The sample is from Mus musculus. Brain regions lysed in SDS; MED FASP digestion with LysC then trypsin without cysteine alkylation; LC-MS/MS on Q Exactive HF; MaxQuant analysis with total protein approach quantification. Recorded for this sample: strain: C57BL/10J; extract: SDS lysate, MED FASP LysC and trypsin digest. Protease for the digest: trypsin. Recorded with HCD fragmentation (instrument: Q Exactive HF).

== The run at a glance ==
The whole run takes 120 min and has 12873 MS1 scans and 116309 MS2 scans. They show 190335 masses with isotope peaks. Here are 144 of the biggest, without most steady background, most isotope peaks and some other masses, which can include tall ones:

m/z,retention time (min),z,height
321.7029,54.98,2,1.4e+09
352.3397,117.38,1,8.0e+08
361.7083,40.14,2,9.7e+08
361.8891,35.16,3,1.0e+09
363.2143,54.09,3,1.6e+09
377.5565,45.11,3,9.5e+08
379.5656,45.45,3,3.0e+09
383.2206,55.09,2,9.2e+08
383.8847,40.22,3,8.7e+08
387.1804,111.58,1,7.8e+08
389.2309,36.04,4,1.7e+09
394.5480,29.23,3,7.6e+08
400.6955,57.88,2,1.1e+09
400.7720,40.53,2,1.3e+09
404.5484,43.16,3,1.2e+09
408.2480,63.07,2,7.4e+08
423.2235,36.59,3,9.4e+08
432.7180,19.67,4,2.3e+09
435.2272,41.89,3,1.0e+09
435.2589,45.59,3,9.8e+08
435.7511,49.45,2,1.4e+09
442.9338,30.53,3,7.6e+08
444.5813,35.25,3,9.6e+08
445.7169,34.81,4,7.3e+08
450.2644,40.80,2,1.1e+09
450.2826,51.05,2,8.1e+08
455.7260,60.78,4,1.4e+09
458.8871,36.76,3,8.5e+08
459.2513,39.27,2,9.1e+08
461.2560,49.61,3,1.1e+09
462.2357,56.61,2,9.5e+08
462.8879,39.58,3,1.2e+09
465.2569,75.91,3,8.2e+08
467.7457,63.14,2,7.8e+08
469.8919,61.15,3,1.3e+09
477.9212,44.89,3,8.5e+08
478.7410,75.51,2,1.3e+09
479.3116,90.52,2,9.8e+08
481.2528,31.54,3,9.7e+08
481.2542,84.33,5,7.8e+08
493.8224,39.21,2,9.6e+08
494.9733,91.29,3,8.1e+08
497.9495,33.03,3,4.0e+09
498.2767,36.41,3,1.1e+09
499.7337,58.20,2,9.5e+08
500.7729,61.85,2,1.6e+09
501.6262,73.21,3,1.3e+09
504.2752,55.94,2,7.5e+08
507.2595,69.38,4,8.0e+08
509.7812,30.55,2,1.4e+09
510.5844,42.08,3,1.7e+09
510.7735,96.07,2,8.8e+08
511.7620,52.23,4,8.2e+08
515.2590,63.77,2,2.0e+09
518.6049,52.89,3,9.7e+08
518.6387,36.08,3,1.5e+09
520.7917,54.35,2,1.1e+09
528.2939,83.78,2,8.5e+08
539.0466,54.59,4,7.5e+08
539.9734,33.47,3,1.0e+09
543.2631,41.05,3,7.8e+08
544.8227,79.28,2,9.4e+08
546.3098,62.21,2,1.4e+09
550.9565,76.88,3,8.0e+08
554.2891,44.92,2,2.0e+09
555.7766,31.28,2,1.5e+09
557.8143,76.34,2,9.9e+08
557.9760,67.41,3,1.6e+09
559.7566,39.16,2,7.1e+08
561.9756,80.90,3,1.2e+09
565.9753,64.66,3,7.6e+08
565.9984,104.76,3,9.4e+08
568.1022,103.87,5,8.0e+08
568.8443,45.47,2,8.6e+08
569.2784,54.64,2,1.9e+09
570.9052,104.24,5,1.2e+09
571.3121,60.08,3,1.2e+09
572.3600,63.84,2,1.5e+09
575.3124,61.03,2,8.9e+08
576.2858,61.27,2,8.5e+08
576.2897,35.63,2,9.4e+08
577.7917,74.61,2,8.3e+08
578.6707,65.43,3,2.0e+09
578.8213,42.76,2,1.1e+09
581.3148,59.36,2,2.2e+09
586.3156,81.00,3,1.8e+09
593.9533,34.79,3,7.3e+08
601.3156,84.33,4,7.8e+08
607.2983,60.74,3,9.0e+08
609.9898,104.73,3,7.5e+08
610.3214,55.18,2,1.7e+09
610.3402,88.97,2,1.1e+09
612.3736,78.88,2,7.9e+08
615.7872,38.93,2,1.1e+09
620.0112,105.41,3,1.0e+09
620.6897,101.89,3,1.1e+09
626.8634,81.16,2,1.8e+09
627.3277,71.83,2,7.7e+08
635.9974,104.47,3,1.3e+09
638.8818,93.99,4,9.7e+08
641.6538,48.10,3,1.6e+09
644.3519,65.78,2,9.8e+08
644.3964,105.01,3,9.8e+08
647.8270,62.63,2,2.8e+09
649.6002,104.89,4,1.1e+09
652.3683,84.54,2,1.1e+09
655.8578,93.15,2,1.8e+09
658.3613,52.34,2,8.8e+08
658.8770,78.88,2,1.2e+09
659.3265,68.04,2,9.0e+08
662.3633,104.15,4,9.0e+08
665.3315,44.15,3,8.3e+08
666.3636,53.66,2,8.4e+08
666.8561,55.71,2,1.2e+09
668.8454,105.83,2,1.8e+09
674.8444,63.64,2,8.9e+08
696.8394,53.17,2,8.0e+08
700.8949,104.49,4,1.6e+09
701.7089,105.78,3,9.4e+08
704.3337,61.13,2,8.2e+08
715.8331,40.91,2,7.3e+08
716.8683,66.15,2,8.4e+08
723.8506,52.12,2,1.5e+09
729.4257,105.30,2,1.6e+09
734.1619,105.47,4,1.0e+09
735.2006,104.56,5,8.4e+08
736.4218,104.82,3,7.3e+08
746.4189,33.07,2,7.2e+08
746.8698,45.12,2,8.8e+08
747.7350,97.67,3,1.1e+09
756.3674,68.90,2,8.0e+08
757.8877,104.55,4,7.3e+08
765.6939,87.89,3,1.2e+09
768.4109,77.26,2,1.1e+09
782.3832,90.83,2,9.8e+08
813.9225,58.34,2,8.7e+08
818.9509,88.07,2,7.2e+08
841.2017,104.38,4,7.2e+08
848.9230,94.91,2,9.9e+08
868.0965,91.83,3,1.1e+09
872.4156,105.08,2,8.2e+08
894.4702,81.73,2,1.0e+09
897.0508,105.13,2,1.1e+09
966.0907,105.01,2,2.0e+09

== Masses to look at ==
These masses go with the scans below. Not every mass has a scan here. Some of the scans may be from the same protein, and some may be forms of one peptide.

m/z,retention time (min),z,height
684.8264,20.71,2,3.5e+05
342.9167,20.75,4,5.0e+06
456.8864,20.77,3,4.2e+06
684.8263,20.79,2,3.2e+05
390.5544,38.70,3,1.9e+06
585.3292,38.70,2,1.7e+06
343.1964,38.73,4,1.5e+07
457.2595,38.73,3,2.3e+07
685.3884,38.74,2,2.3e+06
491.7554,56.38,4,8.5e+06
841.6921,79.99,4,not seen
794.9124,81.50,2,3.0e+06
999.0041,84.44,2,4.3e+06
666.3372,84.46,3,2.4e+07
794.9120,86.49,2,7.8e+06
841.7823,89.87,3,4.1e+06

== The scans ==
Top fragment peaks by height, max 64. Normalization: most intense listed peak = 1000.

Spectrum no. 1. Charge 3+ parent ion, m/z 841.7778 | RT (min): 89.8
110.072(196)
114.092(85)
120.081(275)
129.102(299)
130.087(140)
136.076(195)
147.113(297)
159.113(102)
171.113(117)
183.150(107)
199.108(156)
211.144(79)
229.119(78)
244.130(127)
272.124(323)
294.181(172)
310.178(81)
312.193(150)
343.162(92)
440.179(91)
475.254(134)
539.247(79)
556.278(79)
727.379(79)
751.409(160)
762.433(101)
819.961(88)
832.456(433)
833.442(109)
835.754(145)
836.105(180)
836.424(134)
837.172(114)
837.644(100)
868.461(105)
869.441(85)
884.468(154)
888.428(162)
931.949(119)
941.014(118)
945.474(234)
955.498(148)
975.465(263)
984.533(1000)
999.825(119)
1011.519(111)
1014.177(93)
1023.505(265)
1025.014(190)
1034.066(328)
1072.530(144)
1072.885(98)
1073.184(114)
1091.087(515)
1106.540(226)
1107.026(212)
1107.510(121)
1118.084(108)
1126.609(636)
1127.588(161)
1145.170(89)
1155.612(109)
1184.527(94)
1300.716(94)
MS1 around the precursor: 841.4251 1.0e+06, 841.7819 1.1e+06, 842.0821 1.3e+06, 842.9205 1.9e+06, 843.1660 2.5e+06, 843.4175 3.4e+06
Explained peaks:
868.461	y8
955.498	y9 +S
1155.612	y11 +SL
762.433	y14^2+ +RVI
819.961	y15^2+ +D
884.468	y16^2+ +E
941.014	y17^2+ +I
984.533	y18^2+ +S
1034.066	y19^2+ +V
1091.087	y20^2+ +N
1126.609	y21^2+ +A
751.409	y21^3+
272.124	b3 +DGV
343.162	b4 +A
556.278	b6 +NV
1118.084	y21-NH3^2+
440.179	b5-NH3
539.247	b6-NH3
1025.014	b20-NH3^2+
244.130	a3
836.105	precursor-NH3^3+
171.113	int(VA)
110.072	immonium H
Candidate peptides:
1) DGVANVSIEDRVISLSGEHSIIGR 0.90
From: Superoxide dismutase [Cu-Zn] (Sod1, P08228)

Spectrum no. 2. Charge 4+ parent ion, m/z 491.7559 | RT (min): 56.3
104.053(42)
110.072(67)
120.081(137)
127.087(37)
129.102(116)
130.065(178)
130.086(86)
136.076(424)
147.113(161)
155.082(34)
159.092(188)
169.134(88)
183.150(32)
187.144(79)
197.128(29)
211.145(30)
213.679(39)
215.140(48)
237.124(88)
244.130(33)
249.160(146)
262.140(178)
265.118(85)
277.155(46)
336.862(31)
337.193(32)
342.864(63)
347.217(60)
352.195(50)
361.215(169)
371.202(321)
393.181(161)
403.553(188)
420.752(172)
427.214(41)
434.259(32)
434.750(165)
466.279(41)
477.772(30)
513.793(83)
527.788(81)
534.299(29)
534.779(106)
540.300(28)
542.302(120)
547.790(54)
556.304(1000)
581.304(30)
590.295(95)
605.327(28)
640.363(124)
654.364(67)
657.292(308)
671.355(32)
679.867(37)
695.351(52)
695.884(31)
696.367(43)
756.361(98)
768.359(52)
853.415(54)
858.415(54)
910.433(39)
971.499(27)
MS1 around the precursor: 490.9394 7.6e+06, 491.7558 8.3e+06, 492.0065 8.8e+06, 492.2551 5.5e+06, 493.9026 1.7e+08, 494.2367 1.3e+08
Explained peaks:
147.113	y1 +K
262.140	y2 +D
393.181	y3 +M
657.292	y5 +TY
756.361	y6 +V
853.415	y7 +P
427.214	y7^2+
910.433	y8 +G
361.215	b6^2+
434.750	b7^2+ +F
527.788	b8^2+ +W
352.195	b8^3+
556.304	b9^2+ +G
371.202	b9^3+
403.553	b10^3+ +P
654.364	b11^2+ +V
129.102	y1-H2O
130.086	y1-NH3
244.130	y2-H2O
127.087	b2-NH3^2+
547.790	b9-NH3^2+
695.884	b12-H2O^2+
696.367	b12-NH3^2+
155.082	int(GP)
169.134	int(PV-CO)
197.128	int(PV)
237.124	int(TY-CO)
265.118	int(TY)
104.053	immonium M
110.072	immonium H
120.081	immonium F
136.076	immonium Y
159.092	immonium W
Candidate peptides:
1) RIRTGHFWGPVTYMDK 0.99
From: Isoform 3 of Mitochondrial adenyl nucleotide antiporter SLC25A25 (Slc25a25, A2ASZ8-3)
Apparently also in the isolation window: YLEPLYNDYRK, 3+, precursor 491.92. Ions: b2 277.155, y3 466.279, y4 581.304, y5 695.351, y6 858.415, y7 971.499

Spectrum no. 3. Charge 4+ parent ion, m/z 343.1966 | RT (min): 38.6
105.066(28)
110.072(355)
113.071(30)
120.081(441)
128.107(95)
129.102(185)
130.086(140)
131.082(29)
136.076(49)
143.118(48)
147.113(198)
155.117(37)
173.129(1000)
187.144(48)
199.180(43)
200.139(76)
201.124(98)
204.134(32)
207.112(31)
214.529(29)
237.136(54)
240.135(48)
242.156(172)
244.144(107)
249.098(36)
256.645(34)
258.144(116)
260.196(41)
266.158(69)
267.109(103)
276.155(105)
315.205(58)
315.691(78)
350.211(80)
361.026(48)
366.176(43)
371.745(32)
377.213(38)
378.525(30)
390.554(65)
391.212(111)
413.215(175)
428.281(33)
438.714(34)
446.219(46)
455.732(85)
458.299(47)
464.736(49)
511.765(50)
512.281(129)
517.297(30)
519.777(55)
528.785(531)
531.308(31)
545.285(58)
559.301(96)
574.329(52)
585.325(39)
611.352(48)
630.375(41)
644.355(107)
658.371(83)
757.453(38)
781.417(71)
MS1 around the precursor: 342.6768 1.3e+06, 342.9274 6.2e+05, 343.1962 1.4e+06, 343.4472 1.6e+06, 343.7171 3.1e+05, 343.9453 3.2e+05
Explained peaks:
147.113	y1 +K
276.155	y2 +E
413.215	y3 +H
207.112	y3^2+
512.281	y4 +V
256.645	y4^2+
611.352	y5 +V
528.785	y9^2+
585.325	y10^2+ +I
390.554	y10^3+
201.124	b2 +SI
129.102	y1-H2O
130.086	y1-NH3
258.144	y2-H2O
519.777	y9-H2O^2+
173.129	a2
237.136	int(VH)
249.098	int(HE-H2O)
267.109	int(HE)
366.176	int(VHE)
446.219	int(GRTM)
110.072	immonium H
Candidate peptides:
1) SIIGRTMVVHEK 0.99
From: Superoxide dismutase [Cu-Zn] (Sod1, P08228)

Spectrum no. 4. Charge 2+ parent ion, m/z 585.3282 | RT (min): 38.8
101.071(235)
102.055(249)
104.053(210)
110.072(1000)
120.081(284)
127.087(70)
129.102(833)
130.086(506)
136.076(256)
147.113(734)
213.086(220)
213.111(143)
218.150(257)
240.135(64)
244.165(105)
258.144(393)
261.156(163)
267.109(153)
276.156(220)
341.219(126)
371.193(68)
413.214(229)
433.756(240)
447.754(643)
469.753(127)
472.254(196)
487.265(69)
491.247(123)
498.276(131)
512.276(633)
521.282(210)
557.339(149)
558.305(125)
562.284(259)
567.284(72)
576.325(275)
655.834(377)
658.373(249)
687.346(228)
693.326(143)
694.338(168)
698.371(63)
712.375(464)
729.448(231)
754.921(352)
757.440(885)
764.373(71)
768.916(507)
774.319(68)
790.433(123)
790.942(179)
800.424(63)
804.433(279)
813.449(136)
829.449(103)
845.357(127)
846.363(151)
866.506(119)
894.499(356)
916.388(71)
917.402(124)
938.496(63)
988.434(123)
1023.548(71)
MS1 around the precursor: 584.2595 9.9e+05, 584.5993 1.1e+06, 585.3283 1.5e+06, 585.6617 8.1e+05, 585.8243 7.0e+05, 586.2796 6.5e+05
Compared with scan 3, the neutral mass is about 200.12 Da lighter. The two peak together, so the shorter may have broken off the longer in the ion source. Recurring here: that scan's y1, y2, y3 and y4.
Explained peaks:
147.113	y1 +K
276.156	y2 +E
413.214	y3 +H
512.276	y4 +V
658.373	b6
757.440	b7 +V
894.499	b8 +H
447.754	b8^2+
1023.548	b9 +E
129.102	y1-H2O
130.086	y1-NH3
258.144	y2-H2O
729.448	a7
866.506	a8
576.325	precursor-H2O^2+
267.109	int(HE)
102.055	immonium E
104.053	immonium M
110.072	immonium H
Candidate peptides:
1) IGRTMVVHEK 0.65
2) none of these 0.35
From: Superoxide dismutase [Cu-Zn] (Sod1, P08228), if the peptide is right

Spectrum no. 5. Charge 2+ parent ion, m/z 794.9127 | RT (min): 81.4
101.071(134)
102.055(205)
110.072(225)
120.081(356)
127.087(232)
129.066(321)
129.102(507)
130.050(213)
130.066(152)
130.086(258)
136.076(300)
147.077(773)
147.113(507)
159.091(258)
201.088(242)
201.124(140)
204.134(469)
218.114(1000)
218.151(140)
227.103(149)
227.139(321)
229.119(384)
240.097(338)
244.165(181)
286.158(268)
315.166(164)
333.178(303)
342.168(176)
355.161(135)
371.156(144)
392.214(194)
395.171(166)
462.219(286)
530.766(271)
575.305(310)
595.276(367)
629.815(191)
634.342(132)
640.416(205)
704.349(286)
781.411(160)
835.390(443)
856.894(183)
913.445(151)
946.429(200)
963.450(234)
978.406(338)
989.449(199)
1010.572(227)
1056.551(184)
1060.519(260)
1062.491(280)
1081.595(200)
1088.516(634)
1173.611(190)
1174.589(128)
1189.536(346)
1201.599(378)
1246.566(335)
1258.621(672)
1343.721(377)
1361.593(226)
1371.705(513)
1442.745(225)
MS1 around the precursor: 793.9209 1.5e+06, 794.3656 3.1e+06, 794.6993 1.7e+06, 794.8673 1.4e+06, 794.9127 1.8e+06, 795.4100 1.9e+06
Explained peaks:
147.077	y1 +Q
218.114	y2 +A
989.449	b11
1088.516	b12 +V
1201.599	b13 +I
1258.621	b14 +G
629.815	b14^2+
1371.705	b15 +I
1442.745	b16 +A
129.066	y1-H2O
130.050	y1-NH3
201.088	y2-NH3
1060.519	a12
1173.611	a13
101.071	immonium Q
Candidate peptides:
1) TGN(deam)AGSRLACGVIGIAQ 0.85
2) none of these 0.15
From: Superoxide dismutase [Cu-Zn] (Sod1, P08228)

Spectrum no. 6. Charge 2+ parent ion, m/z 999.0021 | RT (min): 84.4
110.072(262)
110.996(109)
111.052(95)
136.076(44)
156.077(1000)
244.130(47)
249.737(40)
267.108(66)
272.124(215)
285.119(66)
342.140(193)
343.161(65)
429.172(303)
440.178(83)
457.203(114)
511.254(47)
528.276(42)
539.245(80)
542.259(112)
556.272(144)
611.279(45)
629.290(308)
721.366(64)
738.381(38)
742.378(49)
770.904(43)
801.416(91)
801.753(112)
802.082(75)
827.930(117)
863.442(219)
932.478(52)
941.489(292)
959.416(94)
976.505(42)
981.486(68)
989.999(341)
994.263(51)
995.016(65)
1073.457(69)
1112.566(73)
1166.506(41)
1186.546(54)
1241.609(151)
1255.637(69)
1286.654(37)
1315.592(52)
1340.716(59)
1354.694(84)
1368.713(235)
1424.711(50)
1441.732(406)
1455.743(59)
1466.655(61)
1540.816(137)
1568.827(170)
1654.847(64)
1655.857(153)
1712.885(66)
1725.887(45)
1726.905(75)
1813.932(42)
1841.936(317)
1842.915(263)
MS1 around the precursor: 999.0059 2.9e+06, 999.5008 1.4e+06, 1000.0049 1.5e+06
Relative to scan 1, the neutral mass is about 526.32 Da lighter. Recurring here: that scan's b3, b4 and b6. Moved by the same mass, divided by the ion's charge: scan 1's y8 to 342.140 (y3 here), y9 to 429.172 (y4 here), y11 to 629.290 (y6 here), y18^2+ to 721.366 (y13^2+ here), y19^2+ to 770.904 (y14^2+ here).
Explained peaks:
156.077	y1 +H
285.119	y2 +E
342.140	y3 +G
429.172	y4 +S
542.259	y5 +L
629.290	y6 +S
742.378	y7 +I
1112.566	y10 +DRV
1241.609	y11 +E
1354.694	y12 +I
1441.732	y13 +S
721.366	y13^2+
1540.816	y14 +V
770.904	y14^2+
1654.847	y15 +N
827.930	y15^2+
1725.887	y16 +A
863.442	y16^2+
941.489	y18^2+ +GV
272.124	b3 +DGV
343.161	b4 +A
457.203	b5 +N
556.272	b6 +V
1255.637	b12
1368.713	b13 +I
1455.743	b14 +S
1568.827	b15 +L
1655.857	b16 +S
1712.885	b17 +G
1841.936	b18 +E
267.108	y2-H2O
611.279	y6-H2O
1424.711	y13-NH3
932.478	y18-H2O^2+
440.178	b5-NH3
539.245	b6-NH3
738.381	b8-H2O
244.130	a3
528.276	a6
1340.716	a13
1813.932	a18
989.999	precursor-H2O^2+
110.072	immonium H
Candidate peptides:
1) DGVANVSIEDRVISLSGEH 0.99
From: Superoxide dismutase [Cu-Zn] (Sod1, P08228)

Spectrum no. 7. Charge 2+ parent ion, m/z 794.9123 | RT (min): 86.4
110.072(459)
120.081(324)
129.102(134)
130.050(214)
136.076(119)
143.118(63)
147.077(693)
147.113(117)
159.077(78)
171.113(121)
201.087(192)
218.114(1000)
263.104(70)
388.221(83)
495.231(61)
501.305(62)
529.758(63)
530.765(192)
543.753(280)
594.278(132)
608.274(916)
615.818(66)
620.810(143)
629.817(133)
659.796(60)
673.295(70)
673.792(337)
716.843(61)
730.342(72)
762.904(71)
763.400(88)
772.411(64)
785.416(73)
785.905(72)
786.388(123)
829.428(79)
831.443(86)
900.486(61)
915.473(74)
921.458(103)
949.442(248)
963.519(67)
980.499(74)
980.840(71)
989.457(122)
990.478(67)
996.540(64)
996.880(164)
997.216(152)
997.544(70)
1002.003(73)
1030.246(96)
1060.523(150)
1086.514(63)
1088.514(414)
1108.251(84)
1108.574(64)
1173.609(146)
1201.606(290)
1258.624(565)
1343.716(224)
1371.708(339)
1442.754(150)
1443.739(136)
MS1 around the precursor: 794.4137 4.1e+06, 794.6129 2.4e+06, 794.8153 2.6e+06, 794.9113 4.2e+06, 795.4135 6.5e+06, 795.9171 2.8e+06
The same precursor as scan 5, but 5 min later. The peaks in common include scan 5's b12, b13, b14, b14^2+, b15, b16, y1 and y2.
Explained peaks:
147.077	y1 +Q
218.114	y2 +A
388.221	y4 +GI
501.305	y5 +I
831.443	y9
159.077	b2 +TG
829.428	b9
989.457	b11 +CG
495.231	b11^2+
1088.514	b12 +V
1201.606	b13 +I
1258.624	b14 +G
629.817	b14^2+
1371.708	b15 +I
1442.754	b16 +A
130.050	y1-NH3
201.087	y2-NH3
620.810	b14-H2O^2+
1060.523	a12
1173.609	a13
1343.716	a15
785.905	precursor-H2O^2+
143.118	int(IG-CO)
171.113	int(IG)
Candidate peptides:
1) TGN(deam)AGSRLACGVIGIAQ 0.90
From: Superoxide dismutase [Cu-Zn] (Sod1, P08228)

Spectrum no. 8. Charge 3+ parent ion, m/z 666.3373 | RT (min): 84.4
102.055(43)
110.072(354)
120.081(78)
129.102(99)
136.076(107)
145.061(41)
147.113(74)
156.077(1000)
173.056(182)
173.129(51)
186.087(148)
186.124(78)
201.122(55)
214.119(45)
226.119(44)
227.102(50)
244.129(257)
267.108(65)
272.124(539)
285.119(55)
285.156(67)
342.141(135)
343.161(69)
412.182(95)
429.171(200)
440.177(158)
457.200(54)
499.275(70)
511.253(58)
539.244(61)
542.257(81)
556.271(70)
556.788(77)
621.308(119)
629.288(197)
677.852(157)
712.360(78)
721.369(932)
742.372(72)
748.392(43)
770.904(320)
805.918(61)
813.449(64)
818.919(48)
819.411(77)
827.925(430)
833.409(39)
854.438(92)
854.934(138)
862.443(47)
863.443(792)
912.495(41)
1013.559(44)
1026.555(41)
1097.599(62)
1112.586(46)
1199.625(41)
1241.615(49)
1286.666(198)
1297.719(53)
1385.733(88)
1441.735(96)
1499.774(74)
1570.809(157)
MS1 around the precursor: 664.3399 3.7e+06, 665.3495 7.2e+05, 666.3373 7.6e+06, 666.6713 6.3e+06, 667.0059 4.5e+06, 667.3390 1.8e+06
Same neutral mass as scan 6, at another charge and at about the same time. Shared peaks include scan 6's y6, y7, y11, y13, y13^2+, y14^2+, y15^2+ and y16^2+.
Explained peaks:
156.077	y1 +H
285.119	y2 +E
342.141	y3 +G
429.171	y4 +S
542.257	y5 +L
629.288	y6 +S
742.372	y7 +I
499.275	y9^2+ +RV
556.788	y10^2+ +D
1241.615	y11 +E
621.308	y11^2+
677.852	y12^2+ +I
1441.735	y13 +S
721.369	y13^2+
770.904	y14^2+ +V
827.925	y15^2+ +N
863.443	y16^2+ +A
173.056	b2 +DG
272.124	b3 +V
343.161	b4 +A
457.200	b5 +N
556.271	b6 +V
267.108	y2-H2O
712.360	y13-H2O^2+
818.919	y15-H2O^2+
819.411	y15-NH3^2+
854.438	y16-H2O^2+
854.934	y16-NH3^2+
440.177	b5-NH3
539.244	b6-NH3
145.061	a2
244.129	a3
173.129	int(SI-CO)
186.087	int(AN)
186.124	int(NV-CO)
201.122	int(SI)
214.119	int(NV)
285.156	int(VAN)
102.055	immonium E
110.072	immonium H
Candidate peptides:
1) DGVANVSIEDRVISLSGEH 0.99
From: Superoxide dismutase [Cu-Zn] (Sod1, P08228)

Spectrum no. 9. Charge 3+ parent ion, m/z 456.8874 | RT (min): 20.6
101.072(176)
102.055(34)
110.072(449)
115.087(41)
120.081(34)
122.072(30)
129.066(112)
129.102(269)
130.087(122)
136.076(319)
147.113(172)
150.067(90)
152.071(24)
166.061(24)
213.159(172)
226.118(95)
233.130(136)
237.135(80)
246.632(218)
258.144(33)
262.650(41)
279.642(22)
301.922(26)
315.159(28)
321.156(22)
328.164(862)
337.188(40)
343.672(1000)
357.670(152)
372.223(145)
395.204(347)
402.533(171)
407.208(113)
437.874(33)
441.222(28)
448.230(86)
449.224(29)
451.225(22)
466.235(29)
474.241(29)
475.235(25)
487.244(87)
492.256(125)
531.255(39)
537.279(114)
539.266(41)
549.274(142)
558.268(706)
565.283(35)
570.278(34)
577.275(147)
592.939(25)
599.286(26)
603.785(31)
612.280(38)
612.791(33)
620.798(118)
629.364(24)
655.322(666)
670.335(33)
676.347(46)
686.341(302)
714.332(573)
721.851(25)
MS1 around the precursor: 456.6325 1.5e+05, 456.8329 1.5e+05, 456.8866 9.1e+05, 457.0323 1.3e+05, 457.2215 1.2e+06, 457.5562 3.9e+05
Explained peaks:
395.204	y3 +GRY
558.268	y4 +Y
655.322	y5 +P
328.164	y5^2+
539.266	y8^2+ +REH
620.798	y9^2+ +Y
129.066	b2 +GA
448.230	b4 +YR
577.275	b5 +E
714.332	b6 +H
357.670	b6^2+
321.156	y2-NH3
612.280	y9-NH3^2+
101.072	a2
686.341	a6
102.055	immonium E
110.072	immonium H
136.076	immonium Y
Candidate peptides:
1) GAYREHPYGRY 0.99
From: KH domain-containing, RNA-binding, signal transduction-associated protein 1 (Khdrbs1, Q60749)

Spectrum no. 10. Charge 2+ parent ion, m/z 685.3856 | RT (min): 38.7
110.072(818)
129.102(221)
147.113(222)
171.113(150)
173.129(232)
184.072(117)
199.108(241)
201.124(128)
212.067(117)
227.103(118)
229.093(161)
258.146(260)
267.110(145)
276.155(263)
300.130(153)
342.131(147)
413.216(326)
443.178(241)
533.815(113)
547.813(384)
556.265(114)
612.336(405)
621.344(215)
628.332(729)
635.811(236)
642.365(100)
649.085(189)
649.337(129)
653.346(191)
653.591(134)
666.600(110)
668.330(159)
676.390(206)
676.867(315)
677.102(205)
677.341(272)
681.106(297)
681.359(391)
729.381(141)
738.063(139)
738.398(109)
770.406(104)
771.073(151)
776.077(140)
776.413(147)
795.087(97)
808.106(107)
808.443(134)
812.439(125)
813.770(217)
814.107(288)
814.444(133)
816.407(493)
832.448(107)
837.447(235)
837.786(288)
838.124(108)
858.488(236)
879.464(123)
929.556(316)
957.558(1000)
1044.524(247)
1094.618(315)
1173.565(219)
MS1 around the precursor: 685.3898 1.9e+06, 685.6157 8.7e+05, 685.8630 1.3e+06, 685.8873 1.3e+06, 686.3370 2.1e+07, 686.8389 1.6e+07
Same neutral mass as scan 3, in a different charge state and at about the same time. The peaks in common include scan 3's b2, y1, y2 and y3.
Explained peaks:
147.113	y1 +K
276.155	y2 +E
413.216	y3 +H
201.124	b2 +SI
858.488	b8
957.558	b9 +V
1094.618	b10 +H
547.813	b10^2+
612.336	b11^2+ +E
129.102	y1-H2O
258.146	y2-H2O
173.129	a2
676.867	precursor-NH3^2+
110.072	immonium H
Candidate peptides:
1) SIIGRTMVVHEK 0.70
2) none of these 0.30
From: Superoxide dismutase [Cu-Zn] (Sod1, P08228), if the peptide is right

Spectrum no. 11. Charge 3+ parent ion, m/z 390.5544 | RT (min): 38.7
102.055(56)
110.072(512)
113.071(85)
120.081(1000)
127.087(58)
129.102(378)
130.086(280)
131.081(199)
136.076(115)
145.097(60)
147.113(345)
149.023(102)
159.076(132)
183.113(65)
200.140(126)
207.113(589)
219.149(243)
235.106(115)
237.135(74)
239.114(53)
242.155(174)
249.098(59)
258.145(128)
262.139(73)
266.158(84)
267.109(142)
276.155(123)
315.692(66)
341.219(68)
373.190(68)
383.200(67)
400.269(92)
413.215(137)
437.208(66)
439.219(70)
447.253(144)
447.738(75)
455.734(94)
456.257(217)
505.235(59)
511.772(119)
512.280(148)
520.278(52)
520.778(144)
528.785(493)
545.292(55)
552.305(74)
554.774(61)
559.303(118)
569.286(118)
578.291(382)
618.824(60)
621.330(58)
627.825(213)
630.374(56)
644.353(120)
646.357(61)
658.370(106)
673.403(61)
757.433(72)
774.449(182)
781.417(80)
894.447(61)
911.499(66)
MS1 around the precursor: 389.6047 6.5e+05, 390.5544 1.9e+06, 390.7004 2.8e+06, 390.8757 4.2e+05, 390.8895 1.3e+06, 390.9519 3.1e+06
Against scan 3, the neutral mass is about 200.12 Da lighter. The two peak together, so the shorter may have broken off the longer in the ion source. Shared peaks include scan 3's y1, y2, y3, y3^2+, y4 and y9^2+.
Explained peaks:
147.113	y1 +K
276.155	y2 +E
413.215	y3 +H
207.113	y3^2+
512.280	y4 +V
528.785	y9^2+
559.303	b5
658.370	b6 +V
757.433	b7 +V
129.102	y1-H2O
130.086	y1-NH3
258.145	y2-H2O
630.374	a6
102.055	immonium E
110.072	immonium H
Candidate peptides:
1) IGRTMVVHEK 0.99
From: Superoxide dismutase [Cu-Zn] (Sod1, P08228)

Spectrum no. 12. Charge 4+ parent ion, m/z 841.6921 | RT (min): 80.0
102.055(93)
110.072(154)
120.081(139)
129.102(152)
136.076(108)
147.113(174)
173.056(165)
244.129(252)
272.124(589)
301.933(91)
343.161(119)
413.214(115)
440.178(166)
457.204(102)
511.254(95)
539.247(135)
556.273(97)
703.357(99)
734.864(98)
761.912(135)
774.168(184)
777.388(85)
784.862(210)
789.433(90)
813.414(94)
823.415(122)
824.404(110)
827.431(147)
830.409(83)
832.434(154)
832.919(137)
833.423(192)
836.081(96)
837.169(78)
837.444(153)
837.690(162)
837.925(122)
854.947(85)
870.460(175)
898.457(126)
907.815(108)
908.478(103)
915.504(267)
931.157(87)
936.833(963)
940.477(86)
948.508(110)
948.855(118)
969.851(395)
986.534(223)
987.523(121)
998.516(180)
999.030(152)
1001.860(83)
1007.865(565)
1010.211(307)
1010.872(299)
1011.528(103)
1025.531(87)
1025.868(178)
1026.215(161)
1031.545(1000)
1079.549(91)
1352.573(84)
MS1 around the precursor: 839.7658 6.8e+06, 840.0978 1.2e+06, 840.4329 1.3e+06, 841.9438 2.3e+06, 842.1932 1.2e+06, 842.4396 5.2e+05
Compared with scan 1, this peptide measures about 840.43 Da heavier. Shared peaks include scan 1's b3, b4 and b6. Moved by the same mass, divided by the ion's charge: scan 1's y21^3+ to 1031.545 (y28^3+ here).
Explained peaks:
147.113	y1 +K
413.214	y3 +HE
761.912	y13^2+
854.947	y15^2+ +GE
898.457	y16^2+ +S
998.516	y18^2+ +SL
907.815	y24^3+
936.833	y25^3+ +S
969.851	y26^3+ +V
1007.865	y27^3+ +N
1031.545	y28^3+ +A
173.056	b2 +DG
272.124	b3 +V
343.161	b4 +A
457.204	b5 +N
556.273	b6 +V
129.102	y1-H2O
440.178	b5-NH3
539.247	b6-NH3
244.129	a3
102.055	immonium E
110.072	immonium H
Candidate peptides:
1) DGVANVSIEDRVISLSGEHSIIGRTM(ox)VVHEK 0.90
From: Superoxide dismutase [Cu-Zn] (Sod1, P08228)

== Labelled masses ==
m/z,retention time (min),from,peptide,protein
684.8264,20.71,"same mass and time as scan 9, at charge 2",GAYREHPYGRY,Khdrbs1
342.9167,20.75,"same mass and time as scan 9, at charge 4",GAYREHPYGRY,Khdrbs1
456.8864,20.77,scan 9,GAYREHPYGRY,Khdrbs1
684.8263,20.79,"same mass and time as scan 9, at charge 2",GAYREHPYGRY,Khdrbs1
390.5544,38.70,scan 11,IGRTMVVHEK,Sod1
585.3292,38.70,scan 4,IGRTMVVHEK (uncertain),"Sod1, if the peptide is right"
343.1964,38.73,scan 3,SIIGRTMVVHEK,Sod1
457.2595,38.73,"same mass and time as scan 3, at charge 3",SIIGRTMVVHEK,Sod1
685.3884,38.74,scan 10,SIIGRTMVVHEK (uncertain),"Sod1, if the peptide is right"
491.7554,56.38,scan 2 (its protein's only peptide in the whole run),RIRTGHFWGPVTYMDK,Slc25a25 (rests on one peptide)
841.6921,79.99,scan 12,DGVANVSIEDRVISLSGEHSIIGRTM(ox)VVHEK,Sod1
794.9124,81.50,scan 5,TGN(deam)AGSRLACGVIGIAQ,Sod1
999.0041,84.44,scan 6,DGVANVSIEDRVISLSGEH,Sod1
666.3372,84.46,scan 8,DGVANVSIEDRVISLSGEH,Sod1
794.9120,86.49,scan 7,TGN(deam)AGSRLACGVIGIAQ,Sod1
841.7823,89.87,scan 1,DGVANVSIEDRVISLSGEHSIIGR,Sod1

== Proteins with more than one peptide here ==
- Scans 1, 3, 5, 6, 7, 8, 11 and 12: 6 peptides of Superoxide dismutase [Cu-Zn] (Sod1, P08228). These scans cover residues 93-123 and 138-154 of its 154 residues. Scans 4 and 10 may belong here too.